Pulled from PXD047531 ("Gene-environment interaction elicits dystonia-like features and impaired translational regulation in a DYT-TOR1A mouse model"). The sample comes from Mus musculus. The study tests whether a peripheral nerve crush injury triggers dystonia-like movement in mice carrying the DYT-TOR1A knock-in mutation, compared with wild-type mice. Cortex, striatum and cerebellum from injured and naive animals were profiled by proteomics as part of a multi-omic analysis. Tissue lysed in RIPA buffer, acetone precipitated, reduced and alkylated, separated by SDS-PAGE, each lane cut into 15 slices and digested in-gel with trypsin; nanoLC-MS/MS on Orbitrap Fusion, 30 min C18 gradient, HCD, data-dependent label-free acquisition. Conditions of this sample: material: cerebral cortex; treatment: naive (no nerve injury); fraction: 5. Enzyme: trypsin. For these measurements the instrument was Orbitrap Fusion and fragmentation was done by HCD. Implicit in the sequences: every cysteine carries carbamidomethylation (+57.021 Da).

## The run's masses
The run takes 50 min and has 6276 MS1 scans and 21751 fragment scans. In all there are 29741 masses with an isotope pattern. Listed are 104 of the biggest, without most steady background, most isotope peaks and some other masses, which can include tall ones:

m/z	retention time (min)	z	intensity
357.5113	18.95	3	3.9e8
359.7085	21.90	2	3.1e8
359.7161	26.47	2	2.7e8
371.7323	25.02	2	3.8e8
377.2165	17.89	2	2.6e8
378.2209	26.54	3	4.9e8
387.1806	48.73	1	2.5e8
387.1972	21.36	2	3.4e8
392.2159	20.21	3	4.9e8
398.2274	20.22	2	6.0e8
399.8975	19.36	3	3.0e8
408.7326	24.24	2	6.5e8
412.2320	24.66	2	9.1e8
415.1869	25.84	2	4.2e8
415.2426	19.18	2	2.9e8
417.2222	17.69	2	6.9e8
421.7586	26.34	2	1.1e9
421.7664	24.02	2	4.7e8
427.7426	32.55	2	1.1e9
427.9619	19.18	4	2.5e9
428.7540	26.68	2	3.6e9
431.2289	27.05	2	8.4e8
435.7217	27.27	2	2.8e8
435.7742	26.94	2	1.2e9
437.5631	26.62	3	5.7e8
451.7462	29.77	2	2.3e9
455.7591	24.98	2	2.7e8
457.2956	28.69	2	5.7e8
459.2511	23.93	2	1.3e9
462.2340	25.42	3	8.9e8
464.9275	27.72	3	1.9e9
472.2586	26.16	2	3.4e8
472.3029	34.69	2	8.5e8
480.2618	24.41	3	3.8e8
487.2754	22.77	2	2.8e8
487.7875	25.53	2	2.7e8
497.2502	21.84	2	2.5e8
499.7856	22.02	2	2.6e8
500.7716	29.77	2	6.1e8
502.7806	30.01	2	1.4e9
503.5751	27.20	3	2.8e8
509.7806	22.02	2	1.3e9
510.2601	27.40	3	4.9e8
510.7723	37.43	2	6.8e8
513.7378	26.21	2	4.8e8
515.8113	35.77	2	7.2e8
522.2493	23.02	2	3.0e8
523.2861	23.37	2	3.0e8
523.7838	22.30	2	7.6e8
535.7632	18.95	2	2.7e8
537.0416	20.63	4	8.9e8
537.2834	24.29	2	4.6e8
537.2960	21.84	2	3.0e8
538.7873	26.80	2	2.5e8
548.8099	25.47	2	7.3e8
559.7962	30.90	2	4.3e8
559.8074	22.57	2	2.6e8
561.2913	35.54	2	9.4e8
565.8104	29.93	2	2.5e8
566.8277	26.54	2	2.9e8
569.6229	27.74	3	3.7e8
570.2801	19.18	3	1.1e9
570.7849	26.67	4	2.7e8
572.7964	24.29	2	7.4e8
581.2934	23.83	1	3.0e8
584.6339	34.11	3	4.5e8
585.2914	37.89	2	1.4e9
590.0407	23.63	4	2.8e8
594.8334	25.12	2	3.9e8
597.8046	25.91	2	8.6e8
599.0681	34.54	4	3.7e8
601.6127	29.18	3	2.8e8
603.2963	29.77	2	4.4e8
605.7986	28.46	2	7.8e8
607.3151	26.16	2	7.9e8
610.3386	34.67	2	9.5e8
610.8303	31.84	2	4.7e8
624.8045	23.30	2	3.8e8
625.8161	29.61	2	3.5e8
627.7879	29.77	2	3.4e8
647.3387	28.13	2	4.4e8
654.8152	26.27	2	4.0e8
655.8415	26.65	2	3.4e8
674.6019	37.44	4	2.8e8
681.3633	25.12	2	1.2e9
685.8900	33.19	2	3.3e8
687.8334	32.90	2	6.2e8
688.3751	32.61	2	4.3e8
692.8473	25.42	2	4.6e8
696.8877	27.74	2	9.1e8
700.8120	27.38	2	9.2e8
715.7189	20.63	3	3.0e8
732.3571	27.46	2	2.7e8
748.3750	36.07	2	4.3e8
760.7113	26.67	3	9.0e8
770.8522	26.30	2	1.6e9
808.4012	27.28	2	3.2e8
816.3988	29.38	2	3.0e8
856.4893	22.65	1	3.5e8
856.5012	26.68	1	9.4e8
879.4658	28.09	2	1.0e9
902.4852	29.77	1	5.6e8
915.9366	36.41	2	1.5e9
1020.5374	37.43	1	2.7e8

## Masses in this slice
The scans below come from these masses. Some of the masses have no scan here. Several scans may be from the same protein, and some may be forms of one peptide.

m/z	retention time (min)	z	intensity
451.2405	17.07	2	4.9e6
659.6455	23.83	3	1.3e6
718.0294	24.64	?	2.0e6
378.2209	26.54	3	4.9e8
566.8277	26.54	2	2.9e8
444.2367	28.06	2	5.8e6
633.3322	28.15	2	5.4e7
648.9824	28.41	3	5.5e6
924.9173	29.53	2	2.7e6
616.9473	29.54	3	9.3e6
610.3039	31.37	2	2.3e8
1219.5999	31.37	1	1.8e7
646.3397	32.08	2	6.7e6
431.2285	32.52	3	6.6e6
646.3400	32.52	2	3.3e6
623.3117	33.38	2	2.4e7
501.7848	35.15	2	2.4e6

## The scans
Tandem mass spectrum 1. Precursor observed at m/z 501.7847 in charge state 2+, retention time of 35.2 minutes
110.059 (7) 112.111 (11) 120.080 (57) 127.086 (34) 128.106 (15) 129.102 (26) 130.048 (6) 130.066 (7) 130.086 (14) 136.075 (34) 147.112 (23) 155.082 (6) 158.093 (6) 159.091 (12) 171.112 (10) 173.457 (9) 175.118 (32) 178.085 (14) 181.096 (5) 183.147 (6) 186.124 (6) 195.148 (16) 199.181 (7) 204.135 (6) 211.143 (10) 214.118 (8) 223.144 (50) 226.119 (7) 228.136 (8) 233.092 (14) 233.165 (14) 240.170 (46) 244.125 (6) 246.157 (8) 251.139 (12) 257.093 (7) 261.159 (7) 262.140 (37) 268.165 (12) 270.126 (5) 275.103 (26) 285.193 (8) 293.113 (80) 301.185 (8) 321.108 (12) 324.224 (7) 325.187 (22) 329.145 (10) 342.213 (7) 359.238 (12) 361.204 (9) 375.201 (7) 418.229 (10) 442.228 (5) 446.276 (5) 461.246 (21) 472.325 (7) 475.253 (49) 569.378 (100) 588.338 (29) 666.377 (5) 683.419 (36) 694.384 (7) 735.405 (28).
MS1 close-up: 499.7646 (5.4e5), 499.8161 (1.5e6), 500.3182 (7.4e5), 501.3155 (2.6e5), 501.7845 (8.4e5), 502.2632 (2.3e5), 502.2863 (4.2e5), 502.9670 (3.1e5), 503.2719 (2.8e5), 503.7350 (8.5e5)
Best match: [Delta:H(2)C(2)]-QIFLGGVDK (85%) / none of these (15%)
Fragment assignments:
147.11 y1
262.14 y2
361.20 y3
418.23 y4
475.25 y5
588.34 y6
735.41 y7
155.08 b1
268.17 b2
129.10 y1-18
130.09 y1-17
244.13 y2-18
251.14 b2-17
127.09 a1
240.17 a2
214.12 int(GGV)
228.14 int(LGG)
329.15 int(GGVD)
375.20 int(FLGG)
120.08 imm. F

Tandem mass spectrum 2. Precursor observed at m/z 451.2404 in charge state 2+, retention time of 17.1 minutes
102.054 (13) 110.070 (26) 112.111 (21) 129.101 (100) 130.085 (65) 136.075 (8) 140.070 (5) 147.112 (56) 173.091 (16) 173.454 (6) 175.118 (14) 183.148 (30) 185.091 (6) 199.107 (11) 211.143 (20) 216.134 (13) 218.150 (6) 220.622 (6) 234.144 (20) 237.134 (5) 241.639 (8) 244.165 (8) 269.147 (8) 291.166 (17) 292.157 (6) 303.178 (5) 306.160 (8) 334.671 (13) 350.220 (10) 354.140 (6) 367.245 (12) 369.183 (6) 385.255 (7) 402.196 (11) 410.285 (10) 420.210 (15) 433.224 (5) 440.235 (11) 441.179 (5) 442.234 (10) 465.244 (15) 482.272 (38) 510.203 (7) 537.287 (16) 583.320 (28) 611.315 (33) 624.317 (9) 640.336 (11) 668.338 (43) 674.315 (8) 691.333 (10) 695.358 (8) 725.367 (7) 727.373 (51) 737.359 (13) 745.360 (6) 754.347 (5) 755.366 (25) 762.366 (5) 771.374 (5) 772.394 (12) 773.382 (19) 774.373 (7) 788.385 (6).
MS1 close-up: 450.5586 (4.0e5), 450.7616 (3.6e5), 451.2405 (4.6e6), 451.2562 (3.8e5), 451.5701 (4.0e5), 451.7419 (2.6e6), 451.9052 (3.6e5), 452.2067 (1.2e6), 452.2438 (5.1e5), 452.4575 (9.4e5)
Best match: [Delta:H(2)C(2)]-IARDEGSK (90%)
Fragment assignments:
147.11 y1
234.14 y2
291.17 y3
420.21 y4
691.33 y6
762.37 y7
211.14 b2
367.25 b3
482.27 b4
241.64 b4^2
611.32 b5
306.16 b5^2
668.34 b6
334.67 b6^2
755.37 b7
129.10 y1-18
130.09 y1-17
216.13 y2-18
402.20 y4-18
674.32 y6-17
350.22 b3-17
465.24 b4-17
737.36 b7-18
369.18 b7-18^2
112.11 a1
183.15 a2
583.32 a5
640.34 a6
727.37 a7
442.23 precursor-18^2
102.05 imm. E

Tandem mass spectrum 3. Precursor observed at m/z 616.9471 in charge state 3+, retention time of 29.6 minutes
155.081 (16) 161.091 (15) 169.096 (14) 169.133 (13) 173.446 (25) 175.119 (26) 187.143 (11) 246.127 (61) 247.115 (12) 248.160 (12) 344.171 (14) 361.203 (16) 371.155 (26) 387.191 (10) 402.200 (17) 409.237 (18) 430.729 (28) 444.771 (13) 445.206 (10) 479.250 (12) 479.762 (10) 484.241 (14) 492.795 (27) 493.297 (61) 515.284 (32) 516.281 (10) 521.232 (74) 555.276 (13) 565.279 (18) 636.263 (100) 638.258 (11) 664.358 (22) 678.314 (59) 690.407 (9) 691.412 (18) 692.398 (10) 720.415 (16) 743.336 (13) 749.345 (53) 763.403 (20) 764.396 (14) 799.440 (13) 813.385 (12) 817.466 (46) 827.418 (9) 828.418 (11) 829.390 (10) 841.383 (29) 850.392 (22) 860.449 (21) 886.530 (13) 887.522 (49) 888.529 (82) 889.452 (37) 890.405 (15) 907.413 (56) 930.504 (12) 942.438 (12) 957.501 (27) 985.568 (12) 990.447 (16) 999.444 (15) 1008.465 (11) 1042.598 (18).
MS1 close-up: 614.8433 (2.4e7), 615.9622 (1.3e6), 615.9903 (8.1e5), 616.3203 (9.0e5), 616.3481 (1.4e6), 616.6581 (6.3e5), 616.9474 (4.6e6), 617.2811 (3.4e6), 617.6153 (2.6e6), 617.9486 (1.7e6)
Best match: KGTDIM[Dioxidation]YTGTLDCWR (90%)
Fragment assignments:
175.12 y1
361.20 y2
521.23 y3
636.26 y4
749.35 y5
850.39 y6
907.41 y7
1008.47 y8
402.20 b4
515.28 b5
678.31 b6
841.38 b7
942.44 b8
999.44 b9
344.17 y2-17
445.21 y7-18^2
990.45 y8-18
169.10 b2-17
813.39 a7
387.19 int(GTDI)

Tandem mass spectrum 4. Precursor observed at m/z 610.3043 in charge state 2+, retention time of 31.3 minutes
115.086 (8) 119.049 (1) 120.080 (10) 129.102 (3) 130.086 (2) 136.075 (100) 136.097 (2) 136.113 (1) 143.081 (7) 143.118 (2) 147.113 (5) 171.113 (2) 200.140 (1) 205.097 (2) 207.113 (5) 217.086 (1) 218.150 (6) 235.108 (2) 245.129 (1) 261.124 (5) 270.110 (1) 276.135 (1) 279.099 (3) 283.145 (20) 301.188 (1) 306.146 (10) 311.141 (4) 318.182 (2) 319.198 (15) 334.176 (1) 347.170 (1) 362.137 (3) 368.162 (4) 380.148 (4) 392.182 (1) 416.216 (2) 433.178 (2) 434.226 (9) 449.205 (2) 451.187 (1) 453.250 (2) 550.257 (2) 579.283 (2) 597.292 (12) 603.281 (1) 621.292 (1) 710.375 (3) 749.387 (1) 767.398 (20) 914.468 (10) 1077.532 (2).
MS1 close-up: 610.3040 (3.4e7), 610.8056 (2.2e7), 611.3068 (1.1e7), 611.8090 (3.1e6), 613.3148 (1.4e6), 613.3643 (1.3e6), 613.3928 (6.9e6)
Best match: AAYFGIYDTAK (99%)
Fragment assignments:
147.11 y1
218.15 y2
319.20 y3
434.23 y4
597.29 y5
710.38 y6
767.40 y7
914.47 y8
1077.53 y9
143.08 b2
306.15 b3
129.10 y1-18
130.09 y1-17
200.14 y2-18
301.19 y3-18
416.22 y4-18
579.28 y5-18
749.39 y7-18
115.09 a2
143.12 int(GI-28)
171.11 int(GI)
205.10 int(FG)
207.11 int(AY-28)
235.11 int(AY)
279.10 int(YD)
283.15 int(YF-28)
311.14 int(YF)
318.18 int(FGI)
334.18 int(GIY)
362.14 int(YDT-18)
368.16 int(YFG)
380.15 int(YDT)
392.18 int(IYD)
449.21 int(GIYD)
451.19 int(YDTA)
120.08 imm. F
136.08 imm. Y

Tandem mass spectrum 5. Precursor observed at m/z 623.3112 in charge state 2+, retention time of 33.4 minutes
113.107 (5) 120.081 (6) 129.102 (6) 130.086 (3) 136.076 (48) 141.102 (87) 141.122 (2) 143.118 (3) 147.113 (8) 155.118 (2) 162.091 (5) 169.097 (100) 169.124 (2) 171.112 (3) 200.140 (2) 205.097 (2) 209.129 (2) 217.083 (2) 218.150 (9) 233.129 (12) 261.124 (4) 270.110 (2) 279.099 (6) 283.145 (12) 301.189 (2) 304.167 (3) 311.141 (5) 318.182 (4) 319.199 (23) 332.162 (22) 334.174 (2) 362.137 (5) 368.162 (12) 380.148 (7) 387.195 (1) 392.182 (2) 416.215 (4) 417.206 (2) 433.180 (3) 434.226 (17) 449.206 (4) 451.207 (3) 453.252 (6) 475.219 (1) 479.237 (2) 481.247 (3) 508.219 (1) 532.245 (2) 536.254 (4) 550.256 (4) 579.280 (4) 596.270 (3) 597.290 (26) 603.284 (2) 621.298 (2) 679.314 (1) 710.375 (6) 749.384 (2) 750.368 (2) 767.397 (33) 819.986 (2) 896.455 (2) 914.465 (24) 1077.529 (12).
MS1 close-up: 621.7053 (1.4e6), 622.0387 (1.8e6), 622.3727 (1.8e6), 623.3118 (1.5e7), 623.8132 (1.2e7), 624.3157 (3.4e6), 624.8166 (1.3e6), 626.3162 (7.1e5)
Relative to scan 4, the neutral mass is about 26.01 Da heavier. The peaks in common include that scan's y2, y3, y4, y5, y6, y7, y8 and y9. Shifted by that mass: scan 4's b2 to 169.10, b3 to 332.16.
Best match: [Delta:H(2)C(2)]-AAYFGIYDTAK (90%)
Fragment assignments:
147.11 y1
218.15 y2
319.20 y3
434.23 y4
597.29 y5
710.38 y6
767.40 y7
914.47 y8
1077.53 y9
169.10 b2
332.16 b3
536.25 b5
129.10 y1-18
130.09 y1-17
200.14 y2-18
301.19 y3-18
416.22 y4-18
579.28 y5-18
749.38 y7-18
750.37 y7-17
896.46 y8-18
141.10 a2
304.17 a3
143.12 int(GI-28)
171.11 int(GI)
205.10 int(FG)
217.08 int(DT)
279.10 int(YD)
283.15 int(YF-28)
311.14 int(YF)
318.18 int(FGI)
362.14 int(YDT-18)
368.16 int(YFG)
380.15 int(YDT)
392.18 int(IYD)
449.21 int(GIYD)
481.25 int(YFGI)
120.08 imm. F
136.08 imm. Y

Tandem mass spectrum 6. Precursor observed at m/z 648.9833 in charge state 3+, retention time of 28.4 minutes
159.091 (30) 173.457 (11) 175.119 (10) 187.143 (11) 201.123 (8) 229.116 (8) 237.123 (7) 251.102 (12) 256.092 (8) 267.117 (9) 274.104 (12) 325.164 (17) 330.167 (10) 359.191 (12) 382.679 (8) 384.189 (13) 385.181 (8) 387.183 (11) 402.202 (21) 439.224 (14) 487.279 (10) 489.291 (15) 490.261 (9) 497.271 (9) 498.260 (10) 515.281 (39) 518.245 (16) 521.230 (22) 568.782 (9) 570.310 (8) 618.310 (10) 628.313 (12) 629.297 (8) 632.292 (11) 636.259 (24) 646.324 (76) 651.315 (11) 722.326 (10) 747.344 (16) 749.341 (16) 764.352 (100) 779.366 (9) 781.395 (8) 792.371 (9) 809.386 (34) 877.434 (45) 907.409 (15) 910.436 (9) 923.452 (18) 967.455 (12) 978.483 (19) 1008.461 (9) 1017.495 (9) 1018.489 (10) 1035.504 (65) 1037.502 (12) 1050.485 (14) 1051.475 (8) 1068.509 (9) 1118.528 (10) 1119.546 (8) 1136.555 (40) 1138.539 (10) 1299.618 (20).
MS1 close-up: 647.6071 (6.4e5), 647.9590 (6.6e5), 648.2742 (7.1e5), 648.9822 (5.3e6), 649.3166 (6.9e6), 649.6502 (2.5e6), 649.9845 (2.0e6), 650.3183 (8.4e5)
Best match: KGTDIMYTGTLDCWRK (99%)
Fragment assignments:
489.29 y3
325.16 y4^2
764.35 y5
382.68 y5^2
877.43 y6
439.22 y6^2
978.48 y7
1035.50 y8
1136.56 y9
568.78 y9^2
1299.62 y10
402.20 b4
515.28 b5
646.32 b6
809.39 b7
910.44 b8
967.46 b9
1068.51 b10
632.29 y4-17
1017.50 y8-18
1018.49 y8-17
1118.53 y9-18
384.19 b4-18
497.27 b5-18
498.26 b5-17
628.31 b6-18
629.30 b6-17
792.37 b7-17
1050.49 b10-18
1051.48 b10-17
781.40 a7
256.09 int(GTD-18)
274.10 int(GTD)
330.17 int(TDI)
159.09 imm. W

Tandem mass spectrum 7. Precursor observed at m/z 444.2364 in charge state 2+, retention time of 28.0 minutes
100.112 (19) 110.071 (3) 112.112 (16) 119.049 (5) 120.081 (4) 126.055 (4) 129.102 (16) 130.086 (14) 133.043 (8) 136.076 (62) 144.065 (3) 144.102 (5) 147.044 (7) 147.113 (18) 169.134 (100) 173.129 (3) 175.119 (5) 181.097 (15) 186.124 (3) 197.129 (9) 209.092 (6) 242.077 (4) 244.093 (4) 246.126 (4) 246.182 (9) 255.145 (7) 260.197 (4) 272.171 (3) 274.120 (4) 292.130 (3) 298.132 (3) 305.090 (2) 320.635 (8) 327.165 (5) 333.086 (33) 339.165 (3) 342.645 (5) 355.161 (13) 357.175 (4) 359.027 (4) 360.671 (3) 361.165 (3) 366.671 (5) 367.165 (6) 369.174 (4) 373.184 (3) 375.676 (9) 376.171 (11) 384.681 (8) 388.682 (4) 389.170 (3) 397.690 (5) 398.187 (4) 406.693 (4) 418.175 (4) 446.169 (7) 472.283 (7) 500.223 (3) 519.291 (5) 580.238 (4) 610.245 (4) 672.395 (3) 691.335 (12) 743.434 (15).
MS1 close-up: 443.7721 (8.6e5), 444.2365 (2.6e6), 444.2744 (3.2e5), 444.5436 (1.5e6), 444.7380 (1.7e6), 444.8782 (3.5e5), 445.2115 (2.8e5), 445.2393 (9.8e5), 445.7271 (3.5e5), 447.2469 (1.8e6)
Best match: [Delta:H(2)C(2)]-GLGDCLVK (90%)
Fragment assignments:
147.11 y1
246.18 y2
519.29 y4
691.34 y6
197.13 b2
369.17 b4
129.10 y1-18
130.09 y1-17
169.13 a2
333.09 int(GDC)
446.17 int(LGDC)
133.04 imm. C(cam)

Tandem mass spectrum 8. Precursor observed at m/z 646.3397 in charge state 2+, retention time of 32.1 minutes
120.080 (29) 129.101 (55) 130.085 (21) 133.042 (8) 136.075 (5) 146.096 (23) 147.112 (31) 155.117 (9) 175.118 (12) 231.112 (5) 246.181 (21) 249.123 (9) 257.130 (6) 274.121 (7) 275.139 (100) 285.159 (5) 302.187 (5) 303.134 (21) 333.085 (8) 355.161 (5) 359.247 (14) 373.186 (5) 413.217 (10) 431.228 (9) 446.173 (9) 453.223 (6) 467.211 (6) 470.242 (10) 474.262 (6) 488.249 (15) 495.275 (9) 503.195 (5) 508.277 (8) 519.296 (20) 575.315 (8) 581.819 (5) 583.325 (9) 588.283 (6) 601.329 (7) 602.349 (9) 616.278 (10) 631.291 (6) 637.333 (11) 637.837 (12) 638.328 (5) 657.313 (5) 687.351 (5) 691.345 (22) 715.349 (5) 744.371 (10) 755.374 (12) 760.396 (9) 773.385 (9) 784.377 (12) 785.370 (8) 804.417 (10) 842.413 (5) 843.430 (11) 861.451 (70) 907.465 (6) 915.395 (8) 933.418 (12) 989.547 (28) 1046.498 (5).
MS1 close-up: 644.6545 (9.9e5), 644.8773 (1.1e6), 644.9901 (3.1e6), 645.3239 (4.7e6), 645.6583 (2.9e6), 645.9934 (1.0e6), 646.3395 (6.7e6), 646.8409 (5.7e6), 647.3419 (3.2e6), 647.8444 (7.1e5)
Compared with scan 7, the neutral mass is about 404.21 Da heavier. Recurring here: that scan's y1, y2, y4 and y6. Shifted by that mass: that scan's b2 to 601.33 (b5 here), b4 to 773.39 (b7 here).
Best match: [Delta:H(2)C(2)]-EFKGLGDCLVK (70%) / none of these (30%)
Fragment assignments:
147.11 y1
246.18 y2
519.30 y4
691.35 y6
861.45 y8
989.55 y9
495.28 y9^2
303.13 b2
431.23 b3
488.25 b4
601.33 b5
773.39 b7
933.42 b8
467.21 b8^2
1046.50 b9
129.10 y1-18
130.09 y1-17
843.43 y8-18
413.22 b3-18
470.24 b4-18
583.33 b5-18
755.37 b7-18
915.40 b8-18
275.14 a2
637.33 precursor-18^2
274.12 int(CL)
333.09 int(GDC)
446.17 int(LGDC)
120.08 imm. F
133.04 imm. C(cam)
637.84 precursor-18^2 13C

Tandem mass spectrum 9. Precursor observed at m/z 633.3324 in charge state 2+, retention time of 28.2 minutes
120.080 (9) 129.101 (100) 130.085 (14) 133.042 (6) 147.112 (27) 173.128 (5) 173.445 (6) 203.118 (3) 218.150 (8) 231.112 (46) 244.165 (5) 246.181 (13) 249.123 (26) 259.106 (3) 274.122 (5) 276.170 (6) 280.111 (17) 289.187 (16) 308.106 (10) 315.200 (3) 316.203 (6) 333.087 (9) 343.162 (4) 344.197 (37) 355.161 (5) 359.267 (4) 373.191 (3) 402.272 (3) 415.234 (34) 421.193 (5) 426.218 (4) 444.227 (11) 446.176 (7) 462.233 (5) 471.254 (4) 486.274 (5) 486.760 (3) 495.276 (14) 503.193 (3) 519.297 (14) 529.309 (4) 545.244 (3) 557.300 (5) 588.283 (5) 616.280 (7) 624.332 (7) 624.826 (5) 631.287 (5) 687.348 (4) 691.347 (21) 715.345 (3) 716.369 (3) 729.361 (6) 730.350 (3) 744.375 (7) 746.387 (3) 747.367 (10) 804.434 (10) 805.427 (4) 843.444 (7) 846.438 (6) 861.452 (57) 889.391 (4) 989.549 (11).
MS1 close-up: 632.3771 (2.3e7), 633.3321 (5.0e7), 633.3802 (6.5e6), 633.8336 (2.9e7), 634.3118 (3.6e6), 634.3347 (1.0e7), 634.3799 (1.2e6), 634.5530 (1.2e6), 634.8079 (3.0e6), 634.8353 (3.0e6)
Relative to scan 7, the neutral mass is about 378.19 Da heavier. Shared peaks include that scan's y1, y2, y4 and y6. Shifted by that mass: that scan's b4 to 747.37 (b7 here).
Best match: EFKGLGDCLVK (99%)
Fragment assignments:
147.11 y1
246.18 y2
359.27 y3
519.30 y4
691.35 y6
804.43 y7
861.45 y8
989.55 y9
495.28 y9^2
462.23 b4
747.37 b7
129.10 y1-18
130.09 y1-17
843.44 y8-18
486.27 y9-18^2
486.76 y9-17^2
259.11 b2-18
444.23 b4-18
557.30 b5-18
729.36 b7-18
730.35 b7-17
889.39 b8-18
249.12 a2
624.33 precursor-18^2
624.83 precursor-17^2
274.12 int(CL)
276.17 int(FK)
333.09 int(GDC)
343.16 int(GLGD)
373.19 int(CLV)
120.08 imm. F
133.04 imm. C(cam)

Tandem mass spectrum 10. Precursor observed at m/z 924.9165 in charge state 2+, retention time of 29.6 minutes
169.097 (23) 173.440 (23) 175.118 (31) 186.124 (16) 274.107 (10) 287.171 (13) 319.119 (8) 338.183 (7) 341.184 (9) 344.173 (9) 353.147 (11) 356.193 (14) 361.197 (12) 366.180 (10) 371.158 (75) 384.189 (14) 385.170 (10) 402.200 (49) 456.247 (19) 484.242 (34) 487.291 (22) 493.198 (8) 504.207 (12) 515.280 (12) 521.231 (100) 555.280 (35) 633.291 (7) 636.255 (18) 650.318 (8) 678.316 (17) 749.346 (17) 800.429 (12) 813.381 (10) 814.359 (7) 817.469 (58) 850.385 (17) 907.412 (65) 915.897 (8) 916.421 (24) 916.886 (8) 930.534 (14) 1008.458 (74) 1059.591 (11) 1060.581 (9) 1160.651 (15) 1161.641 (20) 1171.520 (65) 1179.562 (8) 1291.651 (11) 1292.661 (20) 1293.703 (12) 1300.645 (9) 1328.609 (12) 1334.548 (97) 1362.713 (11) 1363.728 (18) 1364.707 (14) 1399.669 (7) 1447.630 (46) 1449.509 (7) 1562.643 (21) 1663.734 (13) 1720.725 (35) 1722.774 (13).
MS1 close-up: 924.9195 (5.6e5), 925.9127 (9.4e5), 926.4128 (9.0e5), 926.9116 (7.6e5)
Same neutral mass as scan 3, in a different charge state and at about the same time. Recurring here: that scan's y1, y2, y3, y4, y5, y6, y7 and y8.
Best match: KGTDIM[Dioxidation]YTGTLDCWR (90%)
Fragment assignments:
175.12 y1
361.20 y2
521.23 y3
636.26 y4
749.35 y5
850.39 y6
907.41 y7
1008.46 y8
1171.52 y9
1334.55 y10
1447.63 y11
1562.64 y12
1663.73 y13
1720.73 y14
186.12 b2
287.17 b3
402.20 b4
515.28 b5
678.32 b6
1328.61 b12
344.17 y2-17
504.21 y3-17
169.10 b2-17
384.19 b4-18
385.17 b4-17
487.29 a5
650.32 a6
915.90 precursor-18^2
493.20 int(TDIM[Dioxidation])

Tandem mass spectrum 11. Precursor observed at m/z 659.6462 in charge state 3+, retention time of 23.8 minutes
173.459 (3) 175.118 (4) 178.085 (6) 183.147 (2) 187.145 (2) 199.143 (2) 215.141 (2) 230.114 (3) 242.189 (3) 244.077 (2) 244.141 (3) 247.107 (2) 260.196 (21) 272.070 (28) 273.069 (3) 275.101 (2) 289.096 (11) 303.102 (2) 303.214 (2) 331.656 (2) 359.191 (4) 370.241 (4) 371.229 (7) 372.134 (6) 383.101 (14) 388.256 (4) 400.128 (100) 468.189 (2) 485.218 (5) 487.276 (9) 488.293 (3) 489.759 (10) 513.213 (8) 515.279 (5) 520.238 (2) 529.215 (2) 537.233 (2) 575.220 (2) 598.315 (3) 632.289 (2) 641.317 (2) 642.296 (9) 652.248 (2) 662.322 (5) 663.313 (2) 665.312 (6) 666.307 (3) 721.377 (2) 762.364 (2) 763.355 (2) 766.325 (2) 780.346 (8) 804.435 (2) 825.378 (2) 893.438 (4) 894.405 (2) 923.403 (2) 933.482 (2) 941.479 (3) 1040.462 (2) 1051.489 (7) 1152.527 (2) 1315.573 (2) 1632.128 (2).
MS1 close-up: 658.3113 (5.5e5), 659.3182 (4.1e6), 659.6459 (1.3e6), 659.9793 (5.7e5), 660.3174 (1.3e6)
Best match: not identified

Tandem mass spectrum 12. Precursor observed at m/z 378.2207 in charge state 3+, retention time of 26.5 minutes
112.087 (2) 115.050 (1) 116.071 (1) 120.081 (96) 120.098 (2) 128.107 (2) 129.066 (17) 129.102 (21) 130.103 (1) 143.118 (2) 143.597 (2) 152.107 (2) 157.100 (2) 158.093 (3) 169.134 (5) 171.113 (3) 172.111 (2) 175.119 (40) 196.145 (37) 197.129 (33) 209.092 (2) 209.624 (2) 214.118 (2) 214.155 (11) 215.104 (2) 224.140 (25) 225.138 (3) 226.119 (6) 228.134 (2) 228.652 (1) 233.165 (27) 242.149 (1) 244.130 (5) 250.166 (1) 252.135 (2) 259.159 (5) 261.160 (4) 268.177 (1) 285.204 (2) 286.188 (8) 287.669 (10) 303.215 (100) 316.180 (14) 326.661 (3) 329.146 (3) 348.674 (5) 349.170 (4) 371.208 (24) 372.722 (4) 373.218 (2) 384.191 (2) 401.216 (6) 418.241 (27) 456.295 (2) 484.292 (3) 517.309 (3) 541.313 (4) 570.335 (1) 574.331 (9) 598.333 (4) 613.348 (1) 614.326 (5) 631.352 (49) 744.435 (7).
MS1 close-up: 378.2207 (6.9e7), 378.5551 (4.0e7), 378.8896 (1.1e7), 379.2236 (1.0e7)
Best match: QIFLGGVDKR (99%)
Fragment assignments:
175.12 y1
303.22 y2
418.24 y3
209.62 y3^2
517.31 y4
259.16 y4^2
574.33 y5
287.67 y5^2
631.35 y6
316.18 y6^2
744.44 y7
372.72 y7^2
242.15 b2
158.09 y1-17
285.20 y2-18
286.19 y2-17
143.60 y2-17^2
401.22 y3-17
613.35 y6-18
614.33 y6-17
224.14 b2-18
371.21 b3-18
484.29 b4-18
541.31 b5-18
598.33 b6-18
214.16 a2
115.05 int(GG)
143.12 int(LG-28)
171.11 int(LG)
214.12 int(GGV)
215.10 int(VD)
228.13 int(LGG)
233.17 int(IF-28)
244.13 int(DK)
261.16 int(IF)
329.15 int(GGVD)
112.09 imm. R-17
120.08 imm. F

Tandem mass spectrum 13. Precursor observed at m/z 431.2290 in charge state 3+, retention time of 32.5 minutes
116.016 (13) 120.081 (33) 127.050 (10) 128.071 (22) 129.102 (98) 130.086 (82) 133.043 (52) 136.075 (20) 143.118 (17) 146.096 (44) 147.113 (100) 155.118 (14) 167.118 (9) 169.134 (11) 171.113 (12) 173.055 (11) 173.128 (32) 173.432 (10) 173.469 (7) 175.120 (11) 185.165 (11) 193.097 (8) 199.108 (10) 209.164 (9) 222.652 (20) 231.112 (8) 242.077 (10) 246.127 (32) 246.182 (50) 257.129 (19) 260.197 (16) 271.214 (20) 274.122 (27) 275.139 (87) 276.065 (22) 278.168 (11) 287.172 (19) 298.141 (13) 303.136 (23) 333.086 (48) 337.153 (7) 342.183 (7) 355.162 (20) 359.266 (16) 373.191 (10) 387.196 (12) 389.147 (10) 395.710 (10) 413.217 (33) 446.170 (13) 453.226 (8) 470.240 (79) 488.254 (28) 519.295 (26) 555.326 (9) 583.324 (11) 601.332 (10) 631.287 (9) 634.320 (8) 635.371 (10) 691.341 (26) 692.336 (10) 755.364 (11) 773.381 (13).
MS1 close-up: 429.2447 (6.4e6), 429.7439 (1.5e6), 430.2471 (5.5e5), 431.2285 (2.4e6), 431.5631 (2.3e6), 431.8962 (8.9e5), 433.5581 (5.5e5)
Relative to scan 9, the neutral mass is about 26.01 Da heavier. Shared peaks include that scan's y1, y2, y3, y4 and y6. Moved by the same mass: that scan's b4 to 488.25, b7 to 773.38.
Best match: [Delta:H(2)C(2)]-EFKGLGDCLVK (85%) / none of these (15%)
Fragment assignments:
147.11 y1
246.18 y2
359.27 y3
519.30 y4
634.32 y5
691.34 y6
303.14 b2
488.25 b4
601.33 b5
773.38 b7
387.20 b7^2
129.10 y1-18
130.09 y1-17
413.22 b3-18
470.24 b4-18
583.32 b5-18
755.36 b7-18
128.07 a1
275.14 a2
143.12 int(GL-28)
171.11 int(GL)
173.06 int(GD)
246.13 int(CL-28)
274.12 int(CL)
276.07 int(DC)
333.09 int(GDC)
373.19 int(CLV)
389.15 int(DCL)
446.17 int(LGDC)
120.08 imm. F
133.04 imm. C(cam)

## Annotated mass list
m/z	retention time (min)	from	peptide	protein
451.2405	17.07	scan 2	[Delta:H(2)C(2)]-IARDEGSK	Slc25a5
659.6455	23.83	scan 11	unknown	-
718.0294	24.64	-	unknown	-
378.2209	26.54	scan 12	QIFLGGVDKR	Slc25a5
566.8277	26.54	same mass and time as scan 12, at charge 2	QIFLGGVDKR	Slc25a5
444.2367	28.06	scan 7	[Delta:H(2)C(2)]-GLGDCLVK	Slc25a5
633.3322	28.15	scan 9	EFKGLGDCLVK	Slc25a5
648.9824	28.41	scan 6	KGTDIMYTGTLDCWRK	Slc25a5
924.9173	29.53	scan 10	KGTDIM[Dioxidation]YTGTLDCWR	Slc25a5
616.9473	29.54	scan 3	KGTDIM[Dioxidation]YTGTLDCWR	Slc25a5
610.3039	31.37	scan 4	AAYFGIYDTAK	Slc25a5
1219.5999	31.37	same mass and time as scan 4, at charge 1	AAYFGIYDTAK	Slc25a5
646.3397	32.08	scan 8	[Delta:H(2)C(2)]-EFKGLGDCLVK (uncertain)	Slc25a5, if the peptide is right
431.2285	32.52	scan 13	[Delta:H(2)C(2)]-EFKGLGDCLVK	Slc25a5
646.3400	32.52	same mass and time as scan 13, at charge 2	[Delta:H(2)C(2)]-EFKGLGDCLVK	Slc25a5
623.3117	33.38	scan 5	[Delta:H(2)C(2)]-AAYFGIYDTAK	Slc25a5
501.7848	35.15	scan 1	[Delta:H(2)C(2)]-QIFLGGVDK	Slc25a5

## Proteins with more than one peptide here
- Scans 1, 2, 3, 4, 5, 6, 7, 9, 10, 12 and 13: 8 peptides of ADP/ATP translocase 2 (Slc25a5, P51881). These scans cover residues 97-106, 153-163, 189-199 and 245-268 of its 298 residues. Scan 8 may belong here too.